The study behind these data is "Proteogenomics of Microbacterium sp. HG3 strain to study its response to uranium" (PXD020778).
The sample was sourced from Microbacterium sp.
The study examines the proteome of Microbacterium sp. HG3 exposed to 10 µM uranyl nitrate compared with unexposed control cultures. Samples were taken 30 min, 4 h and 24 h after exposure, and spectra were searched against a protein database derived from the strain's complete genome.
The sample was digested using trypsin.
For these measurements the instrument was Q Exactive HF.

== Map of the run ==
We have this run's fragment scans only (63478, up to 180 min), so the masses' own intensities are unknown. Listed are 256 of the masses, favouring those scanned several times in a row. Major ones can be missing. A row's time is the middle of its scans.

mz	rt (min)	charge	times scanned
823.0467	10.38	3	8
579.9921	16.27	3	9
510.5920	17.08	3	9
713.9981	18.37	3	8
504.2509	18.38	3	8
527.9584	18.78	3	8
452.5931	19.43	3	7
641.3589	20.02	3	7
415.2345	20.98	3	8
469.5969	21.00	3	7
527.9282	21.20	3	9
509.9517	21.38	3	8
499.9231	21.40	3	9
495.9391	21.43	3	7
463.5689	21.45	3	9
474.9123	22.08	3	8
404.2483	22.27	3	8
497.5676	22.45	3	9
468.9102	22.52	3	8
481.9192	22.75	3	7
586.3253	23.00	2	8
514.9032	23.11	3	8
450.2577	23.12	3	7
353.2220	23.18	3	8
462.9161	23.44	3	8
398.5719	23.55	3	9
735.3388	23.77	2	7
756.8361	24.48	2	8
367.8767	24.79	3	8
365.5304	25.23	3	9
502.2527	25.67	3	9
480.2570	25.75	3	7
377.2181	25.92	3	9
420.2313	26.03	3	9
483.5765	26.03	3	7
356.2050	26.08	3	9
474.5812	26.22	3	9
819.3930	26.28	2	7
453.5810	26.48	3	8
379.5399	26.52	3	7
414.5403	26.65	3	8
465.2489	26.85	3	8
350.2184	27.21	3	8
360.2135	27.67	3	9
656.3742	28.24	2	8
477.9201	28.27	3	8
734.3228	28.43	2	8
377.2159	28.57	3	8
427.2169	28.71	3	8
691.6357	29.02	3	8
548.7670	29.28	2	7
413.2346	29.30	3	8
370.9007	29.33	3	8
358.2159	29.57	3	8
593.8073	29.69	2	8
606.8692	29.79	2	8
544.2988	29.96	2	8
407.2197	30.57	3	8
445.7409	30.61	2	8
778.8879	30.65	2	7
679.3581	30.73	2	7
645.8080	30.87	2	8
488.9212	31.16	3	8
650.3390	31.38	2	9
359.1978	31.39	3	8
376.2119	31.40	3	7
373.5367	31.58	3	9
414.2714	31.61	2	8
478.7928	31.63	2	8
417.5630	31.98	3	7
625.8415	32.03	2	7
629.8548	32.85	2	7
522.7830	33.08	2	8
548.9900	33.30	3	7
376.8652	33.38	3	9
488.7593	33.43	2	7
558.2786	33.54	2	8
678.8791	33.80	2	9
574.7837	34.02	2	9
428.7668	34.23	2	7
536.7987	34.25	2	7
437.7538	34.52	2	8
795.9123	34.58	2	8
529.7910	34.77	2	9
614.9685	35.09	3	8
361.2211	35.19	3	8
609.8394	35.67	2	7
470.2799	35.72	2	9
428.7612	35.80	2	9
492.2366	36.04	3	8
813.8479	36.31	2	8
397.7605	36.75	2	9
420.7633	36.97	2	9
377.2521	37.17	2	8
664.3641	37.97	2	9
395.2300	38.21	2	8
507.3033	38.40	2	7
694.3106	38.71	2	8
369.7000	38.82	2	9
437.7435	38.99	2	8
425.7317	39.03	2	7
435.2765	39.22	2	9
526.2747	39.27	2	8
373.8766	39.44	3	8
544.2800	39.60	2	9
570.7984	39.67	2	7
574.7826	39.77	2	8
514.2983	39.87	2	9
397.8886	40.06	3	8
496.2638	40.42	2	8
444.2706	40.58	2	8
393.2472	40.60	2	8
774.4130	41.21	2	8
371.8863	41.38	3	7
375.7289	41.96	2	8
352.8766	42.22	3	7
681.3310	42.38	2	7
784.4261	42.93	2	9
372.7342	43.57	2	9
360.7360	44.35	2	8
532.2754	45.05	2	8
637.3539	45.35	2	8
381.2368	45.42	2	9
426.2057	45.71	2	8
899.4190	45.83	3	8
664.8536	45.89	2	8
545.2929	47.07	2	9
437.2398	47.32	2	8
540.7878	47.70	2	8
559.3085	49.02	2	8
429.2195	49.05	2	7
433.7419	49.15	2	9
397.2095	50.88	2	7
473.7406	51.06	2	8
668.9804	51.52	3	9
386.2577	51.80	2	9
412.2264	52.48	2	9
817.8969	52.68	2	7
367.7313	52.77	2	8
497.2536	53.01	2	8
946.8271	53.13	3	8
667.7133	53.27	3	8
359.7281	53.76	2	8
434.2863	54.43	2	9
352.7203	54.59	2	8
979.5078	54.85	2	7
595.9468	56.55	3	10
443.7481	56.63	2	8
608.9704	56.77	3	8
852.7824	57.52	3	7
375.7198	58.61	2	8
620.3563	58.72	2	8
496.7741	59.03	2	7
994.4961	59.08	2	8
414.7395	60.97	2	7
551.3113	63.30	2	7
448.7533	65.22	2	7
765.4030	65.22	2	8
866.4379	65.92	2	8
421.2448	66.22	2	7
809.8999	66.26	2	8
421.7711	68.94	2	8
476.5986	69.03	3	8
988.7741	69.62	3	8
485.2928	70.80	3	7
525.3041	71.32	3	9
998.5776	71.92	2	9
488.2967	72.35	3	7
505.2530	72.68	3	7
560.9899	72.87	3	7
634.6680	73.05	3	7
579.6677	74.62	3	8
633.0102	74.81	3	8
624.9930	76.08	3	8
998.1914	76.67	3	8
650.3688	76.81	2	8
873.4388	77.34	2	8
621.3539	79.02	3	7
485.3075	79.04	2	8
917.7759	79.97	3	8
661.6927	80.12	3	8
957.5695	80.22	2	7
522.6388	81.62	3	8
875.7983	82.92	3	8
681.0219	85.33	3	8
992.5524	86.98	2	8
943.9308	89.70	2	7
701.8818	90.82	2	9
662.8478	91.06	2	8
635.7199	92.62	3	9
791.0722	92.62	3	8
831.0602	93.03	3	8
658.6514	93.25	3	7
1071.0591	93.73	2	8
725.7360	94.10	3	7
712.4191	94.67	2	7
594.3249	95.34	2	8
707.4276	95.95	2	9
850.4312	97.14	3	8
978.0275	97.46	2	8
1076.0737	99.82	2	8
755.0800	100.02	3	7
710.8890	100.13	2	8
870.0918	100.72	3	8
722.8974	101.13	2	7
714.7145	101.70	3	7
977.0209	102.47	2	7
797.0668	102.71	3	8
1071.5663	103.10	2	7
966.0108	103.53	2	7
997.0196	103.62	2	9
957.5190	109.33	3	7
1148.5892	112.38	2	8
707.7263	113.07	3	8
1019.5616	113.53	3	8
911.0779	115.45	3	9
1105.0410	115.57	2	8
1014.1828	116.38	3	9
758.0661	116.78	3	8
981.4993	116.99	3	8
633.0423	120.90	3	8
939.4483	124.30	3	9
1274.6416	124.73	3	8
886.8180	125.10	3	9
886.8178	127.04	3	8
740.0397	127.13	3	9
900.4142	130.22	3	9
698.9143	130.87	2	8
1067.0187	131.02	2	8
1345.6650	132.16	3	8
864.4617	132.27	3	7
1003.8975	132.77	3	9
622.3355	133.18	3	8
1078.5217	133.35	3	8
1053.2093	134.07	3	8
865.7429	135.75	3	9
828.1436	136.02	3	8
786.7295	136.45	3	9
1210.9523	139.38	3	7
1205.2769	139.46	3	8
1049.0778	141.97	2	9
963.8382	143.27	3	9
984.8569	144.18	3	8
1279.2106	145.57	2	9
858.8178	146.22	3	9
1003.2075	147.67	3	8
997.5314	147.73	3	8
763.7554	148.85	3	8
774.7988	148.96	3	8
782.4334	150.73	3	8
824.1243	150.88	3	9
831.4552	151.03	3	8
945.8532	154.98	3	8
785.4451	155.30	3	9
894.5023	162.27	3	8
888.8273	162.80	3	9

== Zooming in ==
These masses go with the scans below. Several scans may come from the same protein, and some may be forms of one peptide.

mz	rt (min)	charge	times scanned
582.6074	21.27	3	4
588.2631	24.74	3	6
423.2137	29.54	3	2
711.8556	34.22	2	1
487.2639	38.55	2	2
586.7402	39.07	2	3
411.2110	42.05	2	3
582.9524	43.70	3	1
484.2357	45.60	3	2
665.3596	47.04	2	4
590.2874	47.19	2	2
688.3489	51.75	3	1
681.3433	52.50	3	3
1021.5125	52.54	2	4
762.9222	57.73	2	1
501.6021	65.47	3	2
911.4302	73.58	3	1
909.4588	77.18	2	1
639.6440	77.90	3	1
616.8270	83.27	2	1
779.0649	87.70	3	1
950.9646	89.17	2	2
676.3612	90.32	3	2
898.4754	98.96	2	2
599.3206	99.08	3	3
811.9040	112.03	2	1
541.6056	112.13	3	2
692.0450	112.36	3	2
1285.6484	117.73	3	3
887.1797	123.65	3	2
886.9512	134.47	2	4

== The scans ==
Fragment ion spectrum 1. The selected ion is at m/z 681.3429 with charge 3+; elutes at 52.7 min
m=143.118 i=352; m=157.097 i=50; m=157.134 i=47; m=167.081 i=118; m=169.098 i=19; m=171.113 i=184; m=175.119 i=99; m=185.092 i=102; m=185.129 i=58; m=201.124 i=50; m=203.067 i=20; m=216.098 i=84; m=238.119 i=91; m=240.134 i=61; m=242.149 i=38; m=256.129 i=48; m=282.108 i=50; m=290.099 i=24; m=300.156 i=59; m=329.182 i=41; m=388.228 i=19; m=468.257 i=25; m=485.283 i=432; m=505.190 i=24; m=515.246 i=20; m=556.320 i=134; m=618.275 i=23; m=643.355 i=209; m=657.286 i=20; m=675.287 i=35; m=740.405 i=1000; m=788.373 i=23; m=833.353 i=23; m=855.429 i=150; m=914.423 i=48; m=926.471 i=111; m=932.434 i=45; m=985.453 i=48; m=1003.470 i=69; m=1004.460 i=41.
Proposed sequence: AVSDSSQLSGALADPSAPAAAR
P(correct): 99%
Fragment ions: 143.118 is a2 | 157.097 is internal PS-CO | 157.134 is internal AL-CO | 167.081 is internal PS-H2O | 169.098 is internal AP | 171.113 is b2 | 175.119 is y1 | 185.092 is internal PS | 185.129 is internal AL | 201.124 is internal LS | 203.067 is internal SD | 216.098 is internal SQ | 238.119 is internal PSA-H2O | 240.134 is b3-H2O | 242.149 is internal QL | 256.129 is internal PSA | 290.099 is internal SDS | 300.156 is internal LAD | 329.182 is internal SQL | 388.228 is y4 | 468.257 is y5-NH3 | 485.283 is y5 | 556.320 is y6 | 643.355 is y7 | 657.286 is b7-H2O | 675.287 is b7 | 740.405 is y8 | 788.373 is b8 | 855.429 is y9 | 914.423 is b10-H2O | 926.471 is y10 | 932.434 is b10 | 985.453 is b11-H2O | 1003.470 is b11

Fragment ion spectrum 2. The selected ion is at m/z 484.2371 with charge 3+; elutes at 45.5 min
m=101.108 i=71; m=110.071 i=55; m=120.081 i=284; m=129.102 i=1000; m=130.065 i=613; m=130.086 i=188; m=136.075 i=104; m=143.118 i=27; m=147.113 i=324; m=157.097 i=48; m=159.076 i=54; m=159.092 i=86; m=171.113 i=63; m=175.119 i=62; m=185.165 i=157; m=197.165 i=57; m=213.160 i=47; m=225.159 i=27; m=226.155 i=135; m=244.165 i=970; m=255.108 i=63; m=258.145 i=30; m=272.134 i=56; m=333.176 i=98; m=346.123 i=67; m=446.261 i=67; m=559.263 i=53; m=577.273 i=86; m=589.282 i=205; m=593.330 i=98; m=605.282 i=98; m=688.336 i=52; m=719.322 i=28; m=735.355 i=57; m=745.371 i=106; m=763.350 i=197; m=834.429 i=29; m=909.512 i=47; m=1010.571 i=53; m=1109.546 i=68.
Proposed sequence: DRFWTGVTEDPK
P(correct): 99%
Protein: Isoleucine--tRNA ligase (ileS, A0ACD4BAE7, Microbacterium maritypicum)
Fragment ions: 101.108 is K immonium | 120.081 is F immonium | 129.102 is y1-H2O | 130.086 is y1-NH3 | 147.113 is y1 | 157.097 is internal GV | 159.076 is internal TG | 159.092 is W immonium | 226.155 is y2-H2O | 244.165 is y2 | 255.108 is b2-NH3 | 258.145 is internal TGV | 272.134 is b2 | 346.123 is internal TED | 589.282 is y5 | 605.282 is b4 | 735.355 is a6 | 745.371 is y7 | 763.350 is b6

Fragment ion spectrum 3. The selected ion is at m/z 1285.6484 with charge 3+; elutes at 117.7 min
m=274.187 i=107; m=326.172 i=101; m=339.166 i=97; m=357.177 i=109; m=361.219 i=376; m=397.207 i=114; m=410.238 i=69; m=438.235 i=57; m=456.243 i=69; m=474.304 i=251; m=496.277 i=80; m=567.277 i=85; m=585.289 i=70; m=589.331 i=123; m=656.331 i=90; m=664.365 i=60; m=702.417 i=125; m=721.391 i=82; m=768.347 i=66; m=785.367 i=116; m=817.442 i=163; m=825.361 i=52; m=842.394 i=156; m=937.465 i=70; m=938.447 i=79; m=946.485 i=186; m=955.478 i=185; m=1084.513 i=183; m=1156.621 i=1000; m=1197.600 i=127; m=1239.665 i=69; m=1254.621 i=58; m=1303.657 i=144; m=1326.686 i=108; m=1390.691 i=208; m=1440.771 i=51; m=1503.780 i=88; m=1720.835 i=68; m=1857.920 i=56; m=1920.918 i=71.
Proposed sequence: not identified

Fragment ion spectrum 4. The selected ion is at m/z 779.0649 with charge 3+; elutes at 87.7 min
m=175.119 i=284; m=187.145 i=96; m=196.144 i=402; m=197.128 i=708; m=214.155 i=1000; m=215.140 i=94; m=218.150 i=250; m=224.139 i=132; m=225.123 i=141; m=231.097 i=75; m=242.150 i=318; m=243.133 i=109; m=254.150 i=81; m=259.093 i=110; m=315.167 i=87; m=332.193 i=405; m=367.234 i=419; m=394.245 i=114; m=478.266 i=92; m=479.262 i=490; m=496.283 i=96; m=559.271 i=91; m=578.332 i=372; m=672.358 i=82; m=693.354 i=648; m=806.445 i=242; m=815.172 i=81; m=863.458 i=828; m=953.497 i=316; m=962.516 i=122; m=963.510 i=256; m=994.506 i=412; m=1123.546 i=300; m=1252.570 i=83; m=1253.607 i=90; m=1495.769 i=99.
Proposed sequence: QLGITEKAEIEEMGIDVFNAK
P(correct): 99%
Protein: Isoleucine--tRNA ligase (ileS, A0ACD4BAE7, Microbacterium maritypicum)
Fragment ions: 187.145 is internal IT-CO | 197.128 is internal IT-H2O | 214.155 is a2 | 215.140 is internal IT | 218.150 is y2 | 224.139 is b2-H2O | 225.123 is b2-NH3 | 231.097 is internal TE | 242.150 is b2 | 243.133 is internal EI | 259.093 is internal EE | 315.167 is y3-NH3 | 332.193 is y3 | 394.245 is b4-H2O | 479.262 is y4 | 496.283 is b5-NH3 | 578.332 is y5 | 693.354 is y6 | 806.445 is y7 | 863.458 is y8 | 953.497 is b9-NH3 | 994.506 is y9 | 1123.546 is y10 | 1252.570 is y11

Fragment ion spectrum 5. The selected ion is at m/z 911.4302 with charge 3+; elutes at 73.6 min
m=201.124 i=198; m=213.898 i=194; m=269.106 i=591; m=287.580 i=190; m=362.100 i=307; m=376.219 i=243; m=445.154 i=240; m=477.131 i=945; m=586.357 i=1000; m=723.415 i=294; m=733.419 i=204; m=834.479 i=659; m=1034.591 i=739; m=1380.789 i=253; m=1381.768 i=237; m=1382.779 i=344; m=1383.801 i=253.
Proposed sequence: MDDDVYQM[Oxidation]RQDPSVTVTFPLTGAK selected as M+2
P(correct): 75%
Next best: MDDDVYQM[Oxidation]RQ[Deamidated]DPSVTVTFPLTGAK selected as M+1 (5%)
The extra dalton could be deamidation or an isotope peak.
Protein: Isoleucine--tRNA ligase (ileS, A0ACD4BAE7, Microbacterium maritypicum)
Fragment ions (top candidate): 201.124 is y2-NH3 | 362.100 is b3 | 376.219 is y4 | 445.154 is internal DDDV | 477.131 is b4 | 586.357 is y6 | 733.419 is y7 | 834.479 is y8 | 1034.591 is y10

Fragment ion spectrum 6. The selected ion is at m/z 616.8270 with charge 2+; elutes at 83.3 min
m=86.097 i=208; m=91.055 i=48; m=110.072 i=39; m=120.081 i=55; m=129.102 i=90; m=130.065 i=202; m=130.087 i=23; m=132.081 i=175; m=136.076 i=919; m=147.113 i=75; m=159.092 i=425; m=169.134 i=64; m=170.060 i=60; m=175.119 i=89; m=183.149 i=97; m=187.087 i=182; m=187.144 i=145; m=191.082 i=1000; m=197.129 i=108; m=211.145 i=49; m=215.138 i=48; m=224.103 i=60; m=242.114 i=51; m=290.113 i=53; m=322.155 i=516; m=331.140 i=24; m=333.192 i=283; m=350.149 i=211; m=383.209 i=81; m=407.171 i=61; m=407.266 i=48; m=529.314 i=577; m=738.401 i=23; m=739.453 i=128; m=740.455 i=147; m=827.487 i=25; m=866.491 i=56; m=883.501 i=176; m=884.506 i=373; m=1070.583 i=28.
Proposed sequence: YWGSPIPVWK
P(correct): 99%
Protein: a variant or close relative of Isoleucine--tRNA ligase (ileS, A0ACD4BAE7, Microbacterium maritypicum)
Fragment ions: 86.097 is L/I immonium | 129.102 is y1-H2O | 130.087 is y1-NH3 | 136.076 is Y immonium | 147.113 is y1 | 159.092 is W immonium | 169.134 is internal PV-CO | 183.149 is internal PI-CO | 197.129 is internal PV | 211.145 is internal PI | 224.103 is internal GSP-H2O | 242.114 is internal GSP | 322.155 is a2 | 331.140 is internal WGS | 333.192 is y2 | 350.149 is b2 | 383.209 is internal PVW | 407.171 is b3 | 407.266 is internal PIPV | 529.314 is y4 | 739.453 is y6 | 883.501 is y8

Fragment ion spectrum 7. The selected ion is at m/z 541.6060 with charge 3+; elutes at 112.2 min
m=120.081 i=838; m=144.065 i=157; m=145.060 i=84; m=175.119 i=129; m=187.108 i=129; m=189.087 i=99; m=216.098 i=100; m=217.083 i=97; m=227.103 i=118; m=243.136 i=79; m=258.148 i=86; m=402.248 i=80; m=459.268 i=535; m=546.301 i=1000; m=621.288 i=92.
Proposed sequence: DTFSGLLEDVSGAVGR
P(correct): 90%
Fragment ions: 120.081 is F immonium | 145.060 is internal SG | 175.119 is y1 | 187.108 is internal VS | 189.087 is a2 | 216.098 is internal SGA | 217.083 is b2 | 243.136 is internal LE | 258.148 is internal SGL | 402.248 is y4 | 459.268 is y5 | 546.301 is y6 | 621.288 is b6

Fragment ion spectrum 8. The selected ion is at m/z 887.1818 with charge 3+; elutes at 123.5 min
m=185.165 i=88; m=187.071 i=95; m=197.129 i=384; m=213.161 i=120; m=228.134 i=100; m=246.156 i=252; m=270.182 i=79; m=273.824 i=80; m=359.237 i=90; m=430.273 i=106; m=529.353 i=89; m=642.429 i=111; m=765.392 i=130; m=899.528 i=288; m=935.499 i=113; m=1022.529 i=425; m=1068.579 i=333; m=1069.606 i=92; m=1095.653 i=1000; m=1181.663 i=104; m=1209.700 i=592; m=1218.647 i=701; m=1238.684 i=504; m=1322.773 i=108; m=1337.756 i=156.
Proposed sequence: LVAFTHVSNVLGVINPVEQLVALAR
P(correct): 99%
Fragment ions: 185.165 is a2 | 197.129 is internal PV | 213.161 is b2 | 228.134 is internal IN | 246.156 is y2 | 270.182 is internal VLG | 359.237 is y3 | 430.273 is y4 | 529.353 is y5 | 642.429 is y6 | 899.528 is y8 | 1068.579 is b10 | 1095.653 is y10 | 1181.663 is b11 | 1209.700 is y11 | 1238.684 is b12 | 1322.773 is y12 | 1337.756 is b13

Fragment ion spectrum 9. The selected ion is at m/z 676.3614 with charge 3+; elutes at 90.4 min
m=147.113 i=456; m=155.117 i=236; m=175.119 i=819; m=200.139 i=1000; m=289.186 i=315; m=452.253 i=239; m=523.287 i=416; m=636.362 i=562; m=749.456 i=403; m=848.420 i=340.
Proposed sequence: KALDSEGFTDTLLLAYAAK
P(correct): 90%
Fragment ions: 147.113 is y1 | 200.139 is b2 | 289.186 is y3 | 452.253 is y4 | 523.287 is y5 | 636.362 is y6 | 749.456 is y7 | 848.420 is b8

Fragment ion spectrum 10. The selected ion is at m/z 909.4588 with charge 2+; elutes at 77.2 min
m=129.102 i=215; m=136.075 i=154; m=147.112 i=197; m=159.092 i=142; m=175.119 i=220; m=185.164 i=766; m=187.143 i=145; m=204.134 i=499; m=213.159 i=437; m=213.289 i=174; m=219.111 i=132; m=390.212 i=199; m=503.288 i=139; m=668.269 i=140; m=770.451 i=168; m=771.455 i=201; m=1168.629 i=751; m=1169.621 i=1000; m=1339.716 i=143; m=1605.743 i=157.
Proposed sequence: unassigned

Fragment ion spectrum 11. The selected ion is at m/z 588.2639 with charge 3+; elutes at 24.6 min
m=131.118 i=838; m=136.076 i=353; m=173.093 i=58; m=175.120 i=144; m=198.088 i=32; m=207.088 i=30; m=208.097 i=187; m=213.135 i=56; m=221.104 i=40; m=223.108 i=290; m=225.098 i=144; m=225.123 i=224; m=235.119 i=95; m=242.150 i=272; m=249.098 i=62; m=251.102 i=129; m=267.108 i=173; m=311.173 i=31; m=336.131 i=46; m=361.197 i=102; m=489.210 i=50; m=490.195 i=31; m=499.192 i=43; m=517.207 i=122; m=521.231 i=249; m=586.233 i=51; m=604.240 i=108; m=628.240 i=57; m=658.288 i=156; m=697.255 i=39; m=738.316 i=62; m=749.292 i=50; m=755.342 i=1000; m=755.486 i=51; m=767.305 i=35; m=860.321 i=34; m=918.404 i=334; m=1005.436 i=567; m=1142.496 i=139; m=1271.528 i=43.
Proposed sequence: LQSYEHSYPHC[Carbamidomethyl]WR
P(correct): 99%
Protein: Isoleucine--tRNA ligase (ileS, A0ACD4BAE7, Microbacterium maritypicum)
Fragment ions: 136.076 is Y immonium | 175.120 is y1 | 207.088 is internal HS-H2O | 223.108 is internal SY-CO | 225.098 is internal HS | 225.123 is b2-NH3 | 235.119 is internal PH | 242.150 is b2 | 249.098 is internal EH-H2O | 251.102 is internal SY | 267.108 is internal EH | 311.173 is b3-H2O | 361.197 is y2 | 517.207 is internal SYEH | 521.231 is y3 | 658.288 is y4 | 738.316 is y5-NH3 | 755.342 is y5 | 918.404 is y6 | 1005.436 is y7 | 1142.496 is y8 | 1271.528 is y9

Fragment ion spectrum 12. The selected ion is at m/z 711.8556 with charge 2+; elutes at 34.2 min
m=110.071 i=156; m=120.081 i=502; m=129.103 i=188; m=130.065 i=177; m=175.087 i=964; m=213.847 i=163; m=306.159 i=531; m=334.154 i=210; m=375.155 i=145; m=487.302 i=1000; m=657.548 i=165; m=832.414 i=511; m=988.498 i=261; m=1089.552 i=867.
Proposed sequence: FWTGVTEDPKSR
P(correct): 90%
Protein: Isoleucine--tRNA ligase (ileS, A0ACD4BAE7, Microbacterium maritypicum)
Fragment ions: 120.081 is F immonium | 306.159 is a2 | 334.154 is b2 | 487.302 is y4 | 832.414 is y7 | 988.498 is y9 | 1089.552 is y10

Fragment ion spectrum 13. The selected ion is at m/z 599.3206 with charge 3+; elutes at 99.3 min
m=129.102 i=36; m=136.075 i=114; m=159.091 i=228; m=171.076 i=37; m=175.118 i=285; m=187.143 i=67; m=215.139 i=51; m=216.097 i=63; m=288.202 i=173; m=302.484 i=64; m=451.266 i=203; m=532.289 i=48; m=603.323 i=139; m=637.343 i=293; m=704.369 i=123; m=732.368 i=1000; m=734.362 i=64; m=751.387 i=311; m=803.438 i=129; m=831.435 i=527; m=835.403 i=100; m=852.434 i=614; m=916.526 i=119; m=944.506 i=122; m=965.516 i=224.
Proposed sequence: LRDFAEVLTNWYIR
P(correct): 99%
Protein: Isoleucine--tRNA ligase (ileS, A0ACD4BAE7, Microbacterium maritypicum)
Fragment ions: 136.075 is Y immonium | 159.091 is W immonium | 175.118 is y1 | 187.143 is internal LT-CO | 215.139 is internal LT | 216.097 is internal TN | 288.202 is y2 | 451.266 is y3 | 532.289 is b4 | 603.323 is b5 | 637.343 is y4 | 704.369 is a6 | 732.368 is b6 | 734.362 is y5-NH3 | 751.387 is y5 | 803.438 is a7 | 831.435 is b7 | 835.403 is y6-NH3 | 852.434 is y6 | 965.516 is y7

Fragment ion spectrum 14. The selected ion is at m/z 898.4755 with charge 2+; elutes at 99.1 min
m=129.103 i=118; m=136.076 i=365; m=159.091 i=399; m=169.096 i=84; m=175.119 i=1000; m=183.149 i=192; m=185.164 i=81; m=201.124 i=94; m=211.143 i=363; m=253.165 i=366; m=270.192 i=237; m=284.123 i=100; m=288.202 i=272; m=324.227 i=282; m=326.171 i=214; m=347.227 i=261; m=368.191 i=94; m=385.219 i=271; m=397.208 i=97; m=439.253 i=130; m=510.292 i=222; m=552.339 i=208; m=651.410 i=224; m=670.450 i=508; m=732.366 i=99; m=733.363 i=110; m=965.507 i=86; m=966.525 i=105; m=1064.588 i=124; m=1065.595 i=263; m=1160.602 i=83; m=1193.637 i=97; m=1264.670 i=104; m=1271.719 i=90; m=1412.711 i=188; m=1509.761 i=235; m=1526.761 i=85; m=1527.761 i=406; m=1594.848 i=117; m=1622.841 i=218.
The same neutral mass as scan 13, at another charge and at about the same time. Recurring here: that scan's b6, y1 and y2.
Proposed sequence: LRDFAEVLTNWYIR
P(correct): 99%
Protein: Isoleucine--tRNA ligase (ileS, A0ACD4BAE7, Microbacterium maritypicum)
Fragment ions: 136.076 is Y immonium | 159.091 is W immonium | 175.119 is y1 | 253.165 is b2-NH3 | 270.192 is b2 | 288.202 is y2 | 368.191 is b3-NH3 | 385.219 is b3 | 732.366 is b6 | 1064.588 is y8 | 1193.637 is y9 | 1264.670 is y10 | 1526.761 is y12

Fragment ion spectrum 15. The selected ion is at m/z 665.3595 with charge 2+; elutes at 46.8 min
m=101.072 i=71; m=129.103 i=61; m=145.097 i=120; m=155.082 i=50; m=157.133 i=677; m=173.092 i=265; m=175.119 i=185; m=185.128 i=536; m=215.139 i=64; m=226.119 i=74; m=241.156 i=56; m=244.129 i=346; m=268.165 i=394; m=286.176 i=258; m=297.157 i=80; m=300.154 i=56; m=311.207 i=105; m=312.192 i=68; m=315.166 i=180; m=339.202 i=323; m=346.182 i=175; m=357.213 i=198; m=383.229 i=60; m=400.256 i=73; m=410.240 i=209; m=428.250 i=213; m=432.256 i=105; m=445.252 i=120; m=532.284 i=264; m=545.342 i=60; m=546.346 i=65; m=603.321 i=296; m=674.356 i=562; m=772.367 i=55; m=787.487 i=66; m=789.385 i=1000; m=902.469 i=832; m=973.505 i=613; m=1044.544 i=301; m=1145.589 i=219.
Proposed sequence: ALTAAIDAASVGNR
P(correct): 99%
Fragment ions: 145.097 is internal TA-CO | 155.082 is internal TA-H2O | 157.133 is a2 | 173.092 is internal TA | 175.119 is y1 | 185.128 is b2 | 215.139 is internal LT | 226.119 is internal TAA-H2O | 244.129 is internal TAA | 268.165 is b3-H2O | 286.176 is b3 | 300.154 is internal AID | 315.166 is internal ASVG | 339.202 is b4-H2O | 346.182 is y3 | 357.213 is b4 | 400.256 is a5 | 410.240 is b5-H2O | 428.250 is b5 | 445.252 is y4 | 532.284 is y5 | 603.321 is y6 | 674.356 is y7 | 789.385 is y8 | 902.469 is y9 | 973.505 is y10 | 1044.544 is y11 | 1145.589 is y12

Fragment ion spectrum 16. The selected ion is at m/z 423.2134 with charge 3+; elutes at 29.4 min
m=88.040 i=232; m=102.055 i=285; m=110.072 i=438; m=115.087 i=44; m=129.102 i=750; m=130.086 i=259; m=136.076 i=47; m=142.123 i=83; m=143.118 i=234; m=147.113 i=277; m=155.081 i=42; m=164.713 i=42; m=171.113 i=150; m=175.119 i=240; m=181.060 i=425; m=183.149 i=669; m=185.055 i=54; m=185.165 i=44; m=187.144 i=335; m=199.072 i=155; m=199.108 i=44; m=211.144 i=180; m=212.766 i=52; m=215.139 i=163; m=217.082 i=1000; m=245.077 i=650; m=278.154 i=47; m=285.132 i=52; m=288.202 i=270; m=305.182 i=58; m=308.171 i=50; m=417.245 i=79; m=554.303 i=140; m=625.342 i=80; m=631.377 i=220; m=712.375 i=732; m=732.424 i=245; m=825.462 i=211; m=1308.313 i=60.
Proposed sequence: DETPLSAHELR
P(correct): 99%
Protein: Isoleucine--tRNA ligase (ileS, A0ACD4BAE7, Microbacterium maritypicum)
Fragment ions: 88.040 is a1 | 102.055 is E immonium | 110.072 is H immonium | 171.113 is internal TP-CO | 175.119 is y1 | 183.149 is internal PL-CO | 199.108 is internal TP | 211.144 is internal PL | 217.082 is a2 | 245.077 is b2 | 288.202 is y2 | 417.245 is y3 | 554.303 is y4 | 625.342 is y5 | 712.375 is y6 | 825.462 is y7

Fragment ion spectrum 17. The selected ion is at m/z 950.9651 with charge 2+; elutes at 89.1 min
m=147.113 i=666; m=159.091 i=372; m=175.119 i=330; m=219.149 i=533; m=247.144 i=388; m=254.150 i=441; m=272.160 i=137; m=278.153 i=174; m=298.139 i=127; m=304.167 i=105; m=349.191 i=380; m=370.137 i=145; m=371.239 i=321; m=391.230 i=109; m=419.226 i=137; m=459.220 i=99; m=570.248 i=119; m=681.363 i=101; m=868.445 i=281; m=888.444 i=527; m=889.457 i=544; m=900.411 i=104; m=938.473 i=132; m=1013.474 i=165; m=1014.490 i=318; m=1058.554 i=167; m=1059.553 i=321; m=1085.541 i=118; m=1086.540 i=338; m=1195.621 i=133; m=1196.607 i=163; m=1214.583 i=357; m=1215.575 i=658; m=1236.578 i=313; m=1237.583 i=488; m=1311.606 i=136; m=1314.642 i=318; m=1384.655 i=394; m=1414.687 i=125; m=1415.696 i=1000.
Proposed sequence: VFGWDTHGLPAELEAMK
P(correct): 99%
Protein: Isoleucine--tRNA ligase (ileS, A0ACD4BAE7, Microbacterium maritypicum)
Fragment ions: 147.113 is y1 | 159.091 is W immonium | 219.149 is a2 | 247.144 is b2 | 278.153 is y2 | 298.139 is internal PAE | 304.167 is b3 | 349.191 is y3 | 888.444 is y8 | 900.411 is b8 | 1013.474 is b9 | 1058.554 is y10 | 1195.621 is y11

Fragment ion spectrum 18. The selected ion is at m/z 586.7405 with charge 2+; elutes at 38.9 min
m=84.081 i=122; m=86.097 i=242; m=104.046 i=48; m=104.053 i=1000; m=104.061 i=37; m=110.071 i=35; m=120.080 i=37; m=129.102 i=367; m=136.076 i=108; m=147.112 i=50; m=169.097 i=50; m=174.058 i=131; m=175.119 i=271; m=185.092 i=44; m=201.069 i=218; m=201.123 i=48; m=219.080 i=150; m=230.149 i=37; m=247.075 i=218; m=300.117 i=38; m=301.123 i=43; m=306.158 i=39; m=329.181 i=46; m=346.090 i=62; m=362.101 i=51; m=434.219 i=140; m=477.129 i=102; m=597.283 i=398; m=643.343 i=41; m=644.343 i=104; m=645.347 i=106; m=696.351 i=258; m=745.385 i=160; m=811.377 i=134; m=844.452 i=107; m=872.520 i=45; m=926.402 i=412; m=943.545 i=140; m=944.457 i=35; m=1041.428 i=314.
Proposed sequence: MDDDVYQMR
P(correct): 99%
Protein: Isoleucine--tRNA ligase (ileS, A0ACD4BAE7, Microbacterium maritypicum)
Fragment ions: 104.053 is M immonium | 136.076 is Y immonium | 175.119 is y1 | 219.080 is a2 | 247.075 is b2 | 306.158 is y2 | 346.090 is internal DDD | 362.101 is b3 | 434.219 is y3 | 477.129 is b4 | 597.283 is y4 | 696.351 is y5 | 811.377 is y6 | 926.402 is y7 | 1041.428 is y8

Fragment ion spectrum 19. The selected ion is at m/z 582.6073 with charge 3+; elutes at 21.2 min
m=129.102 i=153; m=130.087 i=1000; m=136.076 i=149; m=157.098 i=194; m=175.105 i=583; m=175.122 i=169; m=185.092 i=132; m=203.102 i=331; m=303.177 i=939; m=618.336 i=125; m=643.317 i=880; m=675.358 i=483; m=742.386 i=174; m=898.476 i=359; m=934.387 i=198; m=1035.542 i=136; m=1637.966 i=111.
Proposed sequence: TTTDYEHGVVPQDQR
P(correct): 99%
Protein: Cytosine permease (F6W70_11210, A0AAD3ZY21, Microbacterium maritypicum)
Fragment ions: 129.102 is internal GV-CO | 136.076 is Y immonium | 157.098 is internal GV | 175.105 is a2 | 175.122 is y1 | 185.092 is b2-H2O | 203.102 is b2 | 303.177 is y2 | 643.317 is y5 | 742.386 is y6 | 898.476 is y8 | 1035.542 is y9

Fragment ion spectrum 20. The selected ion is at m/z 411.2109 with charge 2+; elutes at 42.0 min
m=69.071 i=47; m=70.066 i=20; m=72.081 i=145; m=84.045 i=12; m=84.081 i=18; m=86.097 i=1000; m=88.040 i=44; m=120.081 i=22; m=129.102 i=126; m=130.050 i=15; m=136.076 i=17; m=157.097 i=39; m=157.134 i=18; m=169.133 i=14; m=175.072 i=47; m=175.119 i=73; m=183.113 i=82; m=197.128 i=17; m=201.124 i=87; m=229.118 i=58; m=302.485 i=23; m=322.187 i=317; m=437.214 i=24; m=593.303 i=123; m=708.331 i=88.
Proposed sequence: IDGVDFR
P(correct): 50%
Next best: LDGVDFR (50%)
I/L variants: identical fragment masses.
Protein: Cell division protein ZapE (zapE, A0ACD4BBT9, Microbacterium maritypicum)
Fragment ions (top candidate): 72.081 is V immonium | 86.097 is L/I immonium | 88.040 is D immonium | 120.081 is F immonium | 129.102 is internal GV-CO | 157.097 is internal GV | 175.119 is y1 | 201.124 is a2 | 229.118 is b2 | 322.187 is y2 | 437.214 is y3 | 593.303 is y5 | 708.331 is y6

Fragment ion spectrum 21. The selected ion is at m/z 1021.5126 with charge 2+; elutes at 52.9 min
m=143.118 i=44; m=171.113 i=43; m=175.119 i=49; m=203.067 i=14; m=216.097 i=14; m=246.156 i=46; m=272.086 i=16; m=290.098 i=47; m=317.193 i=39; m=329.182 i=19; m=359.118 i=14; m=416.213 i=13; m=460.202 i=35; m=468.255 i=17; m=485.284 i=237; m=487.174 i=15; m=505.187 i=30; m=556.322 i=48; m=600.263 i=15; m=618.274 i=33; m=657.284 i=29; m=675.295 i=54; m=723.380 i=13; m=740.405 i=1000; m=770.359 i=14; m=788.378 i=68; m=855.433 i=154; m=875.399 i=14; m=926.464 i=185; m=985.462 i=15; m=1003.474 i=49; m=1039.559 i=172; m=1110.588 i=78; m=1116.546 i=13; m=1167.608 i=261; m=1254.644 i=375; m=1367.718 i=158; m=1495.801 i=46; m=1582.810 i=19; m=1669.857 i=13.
The same neutral mass as scan 1, in a different charge state and at about the same time. Shared peaks include scan 1's b8, b11, y1, y5, y6, y8, y9 and y10.
Proposed sequence: AVSDSSQLSGALADPSAPAAAR
P(correct): 99%
Fragment ions: 143.118 is a2 | 171.113 is b2 | 175.119 is y1 | 203.067 is internal SD | 216.097 is internal SQ | 246.156 is y2 | 272.086 is internal SDS-H2O | 290.098 is internal SDS | 317.193 is y3 | 329.182 is internal SQL | 416.213 is internal SSQL | 460.202 is b5 | 468.255 is y5-NH3 | 485.284 is y5 | 556.322 is y6 | 657.284 is b7-H2O | 675.295 is b7 | 723.380 is y8-NH3 | 740.405 is y8 | 770.359 is b8-H2O | 788.378 is b8 | 855.433 is y9 | 875.399 is b9 | 926.464 is y10 | 985.462 is b11-H2O | 1003.474 is b11 | 1039.559 is y11 | 1110.588 is y12 | 1116.546 is b12 | 1167.608 is y13 | 1254.644 is y14 | 1367.718 is y15 | 1495.801 is y16 | 1582.810 is y17 | 1669.857 is y18

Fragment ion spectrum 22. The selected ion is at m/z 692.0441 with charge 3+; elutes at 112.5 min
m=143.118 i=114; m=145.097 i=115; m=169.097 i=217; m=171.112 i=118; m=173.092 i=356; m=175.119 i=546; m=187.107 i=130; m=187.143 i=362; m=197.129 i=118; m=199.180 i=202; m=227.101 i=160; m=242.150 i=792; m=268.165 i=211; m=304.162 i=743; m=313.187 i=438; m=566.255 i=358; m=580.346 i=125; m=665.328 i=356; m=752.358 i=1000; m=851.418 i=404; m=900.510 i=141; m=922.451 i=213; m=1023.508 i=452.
Proposed sequence: AGLAPAVIGSTITAVSVFDER
P(correct): 99%
Fragment ions: 143.118 is internal GL-CO | 145.097 is internal TA-CO | 169.097 is internal AP | 171.112 is internal GL | 173.092 is internal TA | 175.119 is y1 | 187.107 is internal VS | 242.150 is b3 | 268.165 is internal PAV | 304.162 is y2 | 313.187 is b4 | 566.255 is y4 | 580.346 is b7 | 665.328 is y5 | 752.358 is y6 | 851.418 is y7 | 1023.508 is y9

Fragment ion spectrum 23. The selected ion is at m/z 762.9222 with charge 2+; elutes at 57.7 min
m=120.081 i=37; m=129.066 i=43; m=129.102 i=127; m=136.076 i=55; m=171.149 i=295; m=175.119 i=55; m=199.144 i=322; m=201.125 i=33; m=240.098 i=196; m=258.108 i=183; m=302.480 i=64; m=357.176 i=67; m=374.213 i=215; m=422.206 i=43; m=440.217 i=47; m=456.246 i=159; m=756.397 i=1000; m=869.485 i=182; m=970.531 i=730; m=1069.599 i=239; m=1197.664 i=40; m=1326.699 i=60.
Proposed sequence: VVEQVTLPVADAAGR
P(correct): 99%
Fragment ions: 129.066 is internal AG | 171.149 is a2 | 175.119 is y1 | 199.144 is b2 | 201.125 is internal VT | 240.098 is internal EQ-H2O | 258.108 is internal EQ | 357.176 is internal VEQ | 374.213 is y4 | 456.246 is b4 | 756.397 is y8 | 869.485 is y9 | 970.531 is y10 | 1069.599 is y11 | 1197.664 is y12 | 1326.699 is y13

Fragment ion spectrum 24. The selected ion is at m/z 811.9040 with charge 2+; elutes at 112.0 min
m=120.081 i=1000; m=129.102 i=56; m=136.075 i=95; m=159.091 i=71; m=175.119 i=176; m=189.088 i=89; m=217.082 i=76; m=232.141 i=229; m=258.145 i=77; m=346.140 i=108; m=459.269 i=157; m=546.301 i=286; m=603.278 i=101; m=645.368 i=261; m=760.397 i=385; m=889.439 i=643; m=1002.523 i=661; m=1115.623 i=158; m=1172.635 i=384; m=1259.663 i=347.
Same neutral mass as scan 7, at another charge and at about the same time. Recurring here: scan 7's b2, y1, y5 and y6.
Proposed sequence: DTFSGLLEDVSGAVGR
P(correct): 99%
Fragment ions: 120.081 is F immonium | 175.119 is y1 | 189.088 is a2 | 217.082 is b2 | 232.141 is y2 | 258.145 is internal SGL | 346.140 is b3-H2O | 459.269 is y5 | 546.301 is y6 | 603.278 is b6-H2O | 645.368 is y7 | 760.397 is y8 | 889.439 is y9 | 1002.523 is y10 | 1172.635 is y12 | 1259.663 is y13

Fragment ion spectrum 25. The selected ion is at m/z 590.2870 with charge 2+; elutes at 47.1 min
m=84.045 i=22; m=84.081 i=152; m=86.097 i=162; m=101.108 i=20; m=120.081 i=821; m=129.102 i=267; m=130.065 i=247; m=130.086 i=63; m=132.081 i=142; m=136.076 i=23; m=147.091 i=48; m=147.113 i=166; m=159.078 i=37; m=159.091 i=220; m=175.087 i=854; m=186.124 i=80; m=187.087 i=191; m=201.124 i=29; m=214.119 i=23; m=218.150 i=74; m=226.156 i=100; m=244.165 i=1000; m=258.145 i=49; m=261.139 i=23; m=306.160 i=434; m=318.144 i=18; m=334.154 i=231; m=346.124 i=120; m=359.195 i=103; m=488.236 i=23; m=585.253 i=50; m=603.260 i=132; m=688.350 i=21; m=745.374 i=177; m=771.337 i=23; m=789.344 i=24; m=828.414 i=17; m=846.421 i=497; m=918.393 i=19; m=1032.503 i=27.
Compared with scan 12, this peptide measures about 243.14 Da lighter. The peaks in common include that scan's b2. Shifted by that mass: scan 12's y4 to 244.165 (y2 here), y9 to 745.374 (y7 here), y10 to 846.421 (y8 here).
Proposed sequence: FWTGVTEDPK
P(correct): 99%
Protein: Isoleucine--tRNA ligase (ileS, A0ACD4BAE7, Microbacterium maritypicum)
Fragment ions: 84.045 is E-H2O immonium | 84.081 is K-NH3 immonium | 101.108 is K immonium | 120.081 is F immonium | 129.102 is y1-H2O | 130.086 is y1-NH3 | 147.113 is y1 | 159.078 is internal TG | 159.091 is W immonium | 201.124 is internal VT | 226.156 is y2-H2O | 244.165 is y2 | 258.145 is internal TGV | 306.160 is a2 | 334.154 is b2 | 346.124 is internal TED | 359.195 is y3 | 488.236 is y4 | 688.350 is y6 | 745.374 is y7 | 828.414 is y8-H2O | 846.421 is y8 | 918.393 is b8-H2O | 1032.503 is y9

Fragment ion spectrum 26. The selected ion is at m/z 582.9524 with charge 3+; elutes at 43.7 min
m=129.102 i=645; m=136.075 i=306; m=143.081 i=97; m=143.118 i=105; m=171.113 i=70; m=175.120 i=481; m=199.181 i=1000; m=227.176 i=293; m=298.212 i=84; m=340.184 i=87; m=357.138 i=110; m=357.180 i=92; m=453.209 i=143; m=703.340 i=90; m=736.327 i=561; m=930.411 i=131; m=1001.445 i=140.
Proposed sequence: IIAAVDYAGHPADYDR
P(correct): 90%
Fragment ions: 136.075 is Y immonium | 143.081 is internal AA | 143.118 is internal AV-CO | 171.113 is internal AV | 175.120 is y1 | 199.181 is a2 | 227.176 is b2 | 298.212 is b3 | 357.180 is internal AAVD | 453.209 is y3 | 736.327 is y6 | 930.411 is y8 | 1001.445 is y9

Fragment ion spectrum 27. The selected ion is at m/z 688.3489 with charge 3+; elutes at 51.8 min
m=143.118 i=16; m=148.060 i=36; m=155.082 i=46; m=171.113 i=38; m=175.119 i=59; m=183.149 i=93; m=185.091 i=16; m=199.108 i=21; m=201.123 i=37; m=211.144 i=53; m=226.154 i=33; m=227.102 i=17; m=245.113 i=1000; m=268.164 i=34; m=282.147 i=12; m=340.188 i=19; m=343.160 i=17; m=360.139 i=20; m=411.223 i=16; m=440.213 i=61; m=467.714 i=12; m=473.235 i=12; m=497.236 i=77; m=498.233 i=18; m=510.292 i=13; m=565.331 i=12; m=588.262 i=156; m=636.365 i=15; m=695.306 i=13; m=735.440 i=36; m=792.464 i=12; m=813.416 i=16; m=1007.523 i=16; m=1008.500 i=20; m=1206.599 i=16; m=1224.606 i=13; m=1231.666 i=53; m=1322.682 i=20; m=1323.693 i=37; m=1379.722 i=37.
Proposed sequence: KTGADDPKPLEAVGPLGGDPE
P(correct): 90%
Fragment ions: 143.118 is internal AV-CO | 148.060 is y1 | 155.082 is internal GP | 171.113 is internal AV | 183.149 is internal PL-CO | 211.144 is internal PL | 226.154 is internal PK | 227.102 is y2-H2O | 245.113 is y2 | 268.164 is internal GPL | 340.188 is internal PLE | 343.160 is b7²⁺ | 360.139 is y3 | 411.223 is internal PLEA | 440.213 is internal PLGGD | 473.235 is b5 | 510.292 is internal PLEAV | 565.331 is internal PKPLE | 588.262 is b6 | 813.416 is b8 | 1206.599 is b12-NH3 | 1322.682 is b13 | 1379.722 is b14

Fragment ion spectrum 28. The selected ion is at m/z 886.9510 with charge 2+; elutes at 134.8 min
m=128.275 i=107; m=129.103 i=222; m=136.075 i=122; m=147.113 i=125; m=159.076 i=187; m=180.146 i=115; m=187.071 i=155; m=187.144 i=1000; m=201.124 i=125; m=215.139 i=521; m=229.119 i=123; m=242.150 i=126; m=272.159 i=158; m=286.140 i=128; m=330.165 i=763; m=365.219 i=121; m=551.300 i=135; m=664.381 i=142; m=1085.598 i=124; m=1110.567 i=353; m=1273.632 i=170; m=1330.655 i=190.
Proposed sequence: TLDLGYMESVLWAFK
P(correct): 99%
Protein: Isoleucine--tRNA ligase (ileS, A0ACD4BAE7, Microbacterium maritypicum)
Fragment ions: 129.103 is y1-H2O | 136.075 is Y immonium | 147.113 is y1 | 187.144 is a2 | 201.124 is internal LD-CO | 215.139 is b2 | 229.119 is internal LD | 286.140 is internal DLG | 330.165 is b3 | 365.219 is y3 | 551.300 is y4 | 664.381 is y5 | 1110.567 is y9 | 1273.632 is y10 | 1330.655 is y11

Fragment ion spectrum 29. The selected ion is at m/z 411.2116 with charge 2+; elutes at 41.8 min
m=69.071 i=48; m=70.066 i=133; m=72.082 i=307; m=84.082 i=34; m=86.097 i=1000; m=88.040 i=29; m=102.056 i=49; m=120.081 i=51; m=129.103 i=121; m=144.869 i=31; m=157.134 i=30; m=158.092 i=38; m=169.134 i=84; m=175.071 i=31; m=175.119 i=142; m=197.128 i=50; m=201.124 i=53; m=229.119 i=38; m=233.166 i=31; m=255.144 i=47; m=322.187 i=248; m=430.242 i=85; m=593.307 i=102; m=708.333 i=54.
Proposed sequence: IDGVDFR
P(correct): 50%
Next best: LDGVDFR (45%)
I/L variants: identical fragment masses.
Protein: Cell division protein ZapE (zapE, A0ACD4BBT9, Microbacterium maritypicum)
Fragment ions (top candidate): 72.082 is V immonium | 86.097 is L/I immonium | 88.040 is D immonium | 120.081 is F immonium | 158.092 is y1-NH3 | 175.119 is y1 | 201.124 is a2 | 229.119 is b2 | 322.187 is y2 | 593.307 is y5 | 708.333 is y6

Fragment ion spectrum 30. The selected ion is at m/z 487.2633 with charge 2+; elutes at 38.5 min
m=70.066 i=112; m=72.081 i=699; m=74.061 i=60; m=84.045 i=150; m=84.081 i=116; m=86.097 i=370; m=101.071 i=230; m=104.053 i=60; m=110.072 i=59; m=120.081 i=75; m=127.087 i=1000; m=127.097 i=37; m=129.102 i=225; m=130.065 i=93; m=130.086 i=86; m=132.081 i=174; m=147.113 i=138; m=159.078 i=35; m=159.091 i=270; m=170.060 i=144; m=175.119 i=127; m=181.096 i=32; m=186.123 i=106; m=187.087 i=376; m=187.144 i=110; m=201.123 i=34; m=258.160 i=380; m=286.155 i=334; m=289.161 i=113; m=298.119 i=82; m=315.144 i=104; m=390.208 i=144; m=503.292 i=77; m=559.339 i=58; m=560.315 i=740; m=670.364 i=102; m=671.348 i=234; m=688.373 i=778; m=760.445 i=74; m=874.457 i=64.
Proposed sequence: VWQGLTGGR
P(correct): 99%
Protein: Isoleucine--tRNA ligase (ileS, A0ACD4BAE7, Microbacterium maritypicum)
Fragment ions: 72.081 is V immonium | 74.061 is T immonium | 84.045 is Q-NH3 immonium | 86.097 is L/I immonium | 101.071 is Q immonium | 159.078 is internal TG | 159.091 is W immonium | 175.119 is y1 | 258.160 is a2 | 286.155 is b2 | 289.161 is y3 | 315.144 is internal WQ | 390.208 is y4 | 503.292 is y5 | 560.315 is y6 | 670.364 is y7-H2O | 671.348 is y7-NH3 | 688.373 is y7 | 874.457 is y8

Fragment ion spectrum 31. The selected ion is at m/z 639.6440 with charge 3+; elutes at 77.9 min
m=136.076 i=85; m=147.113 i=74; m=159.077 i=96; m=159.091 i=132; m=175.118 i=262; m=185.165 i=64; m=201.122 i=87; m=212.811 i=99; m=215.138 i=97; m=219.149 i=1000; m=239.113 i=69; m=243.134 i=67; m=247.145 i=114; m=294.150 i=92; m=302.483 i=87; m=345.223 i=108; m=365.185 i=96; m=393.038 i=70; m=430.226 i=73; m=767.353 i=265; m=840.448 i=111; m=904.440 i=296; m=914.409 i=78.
Relative to scan 17, the neutral mass is about 15.99 Da heavier. Shared peaks include scan 17's b2 and y1. Moved by the same mass: scan 17's y2 to 294.150, y3 to 365.185, y8 to 904.440.
Proposed sequence: VFGWDTHGLPAELEAM[Oxidation]K
P(correct): 90%
Protein: Isoleucine--tRNA ligase (ileS, A0ACD4BAE7, Microbacterium maritypicum)
Fragment ions: 147.113 is y1 | 159.091 is W immonium | 215.138 is internal EL-CO | 219.149 is a2 | 239.113 is internal TH | 243.134 is internal EL | 247.145 is b2 | 294.150 is y2 | 365.185 is y3 | 430.226 is y4-CH4SO | 840.448 is y8-CH4SO | 904.440 is y8

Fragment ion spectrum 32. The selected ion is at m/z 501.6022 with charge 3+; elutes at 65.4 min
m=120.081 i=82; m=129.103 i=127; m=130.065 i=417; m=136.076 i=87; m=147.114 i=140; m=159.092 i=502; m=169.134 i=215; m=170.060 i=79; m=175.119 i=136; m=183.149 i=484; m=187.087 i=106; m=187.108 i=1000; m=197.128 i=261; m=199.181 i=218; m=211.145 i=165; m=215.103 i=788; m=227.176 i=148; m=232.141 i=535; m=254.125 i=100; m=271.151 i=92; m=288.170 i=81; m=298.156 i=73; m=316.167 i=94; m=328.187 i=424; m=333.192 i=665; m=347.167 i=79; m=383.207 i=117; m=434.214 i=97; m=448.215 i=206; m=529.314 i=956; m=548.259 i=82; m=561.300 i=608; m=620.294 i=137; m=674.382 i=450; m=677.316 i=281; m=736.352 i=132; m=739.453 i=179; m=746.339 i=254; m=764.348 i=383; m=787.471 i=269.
Relative to scan 6, the neutral mass is about 270.15 Da heavier. Recurring here: that scan's y1, y2, y4 and y6. Moved by the same mass: scan 6's b2 to 620.294 (b4 here), b3 to 677.316 (b5 here).
Proposed sequence: NRYWGSPIPVWK
P(correct): 99%
Protein: a variant or close relative of Isoleucine--tRNA ligase (ileS, A0ACD4BAE7, Microbacterium maritypicum)
Fragment ions: 129.103 is y1-H2O | 136.076 is Y immonium | 147.114 is y1 | 159.092 is W immonium | 254.125 is b2-NH3 | 271.151 is b2 | 316.167 is y2-NH3 | 333.192 is y2 | 383.207 is internal PVW | 434.214 is b3 | 529.314 is y4 | 620.294 is b4 | 677.316 is b5 | 736.352 is a6 | 739.453 is y6 | 746.339 is b6-H2O | 764.348 is b6

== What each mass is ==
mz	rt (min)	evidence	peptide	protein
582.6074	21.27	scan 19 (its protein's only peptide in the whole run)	TTTDYEHGVVPQDQR	Cytosine permease (A0AAD3ZY21) (rests on one peptide)
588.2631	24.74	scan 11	LQSYEHSYPHC[Carbamidomethyl]WR	ileS
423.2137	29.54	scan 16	DETPLSAHELR	ileS
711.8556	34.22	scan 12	FWTGVTEDPKSR	ileS
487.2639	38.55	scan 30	VWQGLTGGR	ileS
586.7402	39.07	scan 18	MDDDVYQMR	ileS
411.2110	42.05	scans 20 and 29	IDGVDFR (I or L uncertain)	zapE
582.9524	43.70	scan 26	IIAAVDYAGHPADYDR	-
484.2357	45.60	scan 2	DRFWTGVTEDPK	ileS
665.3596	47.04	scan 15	ALTAAIDAASVGNR	-
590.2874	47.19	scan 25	FWTGVTEDPK	ileS
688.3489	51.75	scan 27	KTGADDPKPLEAVGPLGGDPE	-
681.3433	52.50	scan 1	AVSDSSQLSGALADPSAPAAAR	-
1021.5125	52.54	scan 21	AVSDSSQLSGALADPSAPAAAR	-
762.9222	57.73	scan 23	VVEQVTLPVADAAGR	-
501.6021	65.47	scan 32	NRYWGSPIPVWK	a variant or close relative of ileS
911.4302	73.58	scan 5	MDDDVYQM[Oxidation]RQDPSVTVTFPLTGAK selected as M+2 (uncertain)	ileS
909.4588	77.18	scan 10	unassigned	-
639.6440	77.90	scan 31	VFGWDTHGLPAELEAM[Oxidation]K	ileS
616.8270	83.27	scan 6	YWGSPIPVWK	a variant or close relative of ileS
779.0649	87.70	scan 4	QLGITEKAEIEEMGIDVFNAK	ileS
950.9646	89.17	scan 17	VFGWDTHGLPAELEAMK	ileS
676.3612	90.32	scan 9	KALDSEGFTDTLLLAYAAK	-
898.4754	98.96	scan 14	LRDFAEVLTNWYIR	ileS
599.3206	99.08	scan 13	LRDFAEVLTNWYIR	ileS
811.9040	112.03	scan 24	DTFSGLLEDVSGAVGR	-
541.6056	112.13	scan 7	DTFSGLLEDVSGAVGR	-
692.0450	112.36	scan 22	AGLAPAVIGSTITAVSVFDER	-
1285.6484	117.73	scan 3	unassigned	-
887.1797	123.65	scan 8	LVAFTHVSNVLGVINPVEQLVALAR	-
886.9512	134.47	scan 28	TLDLGYMESVLWAFK	ileS

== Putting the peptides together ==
- Scans 2, 4, 5, 6, 11, 12, 13, 14, 16, 17, 18, 25, 28, 30, 31 and 32: 14 peptides of Isoleucine--tRNA ligase (ileS, A0ACD4BAE7, Microbacterium maritypicum) or of its close relatives.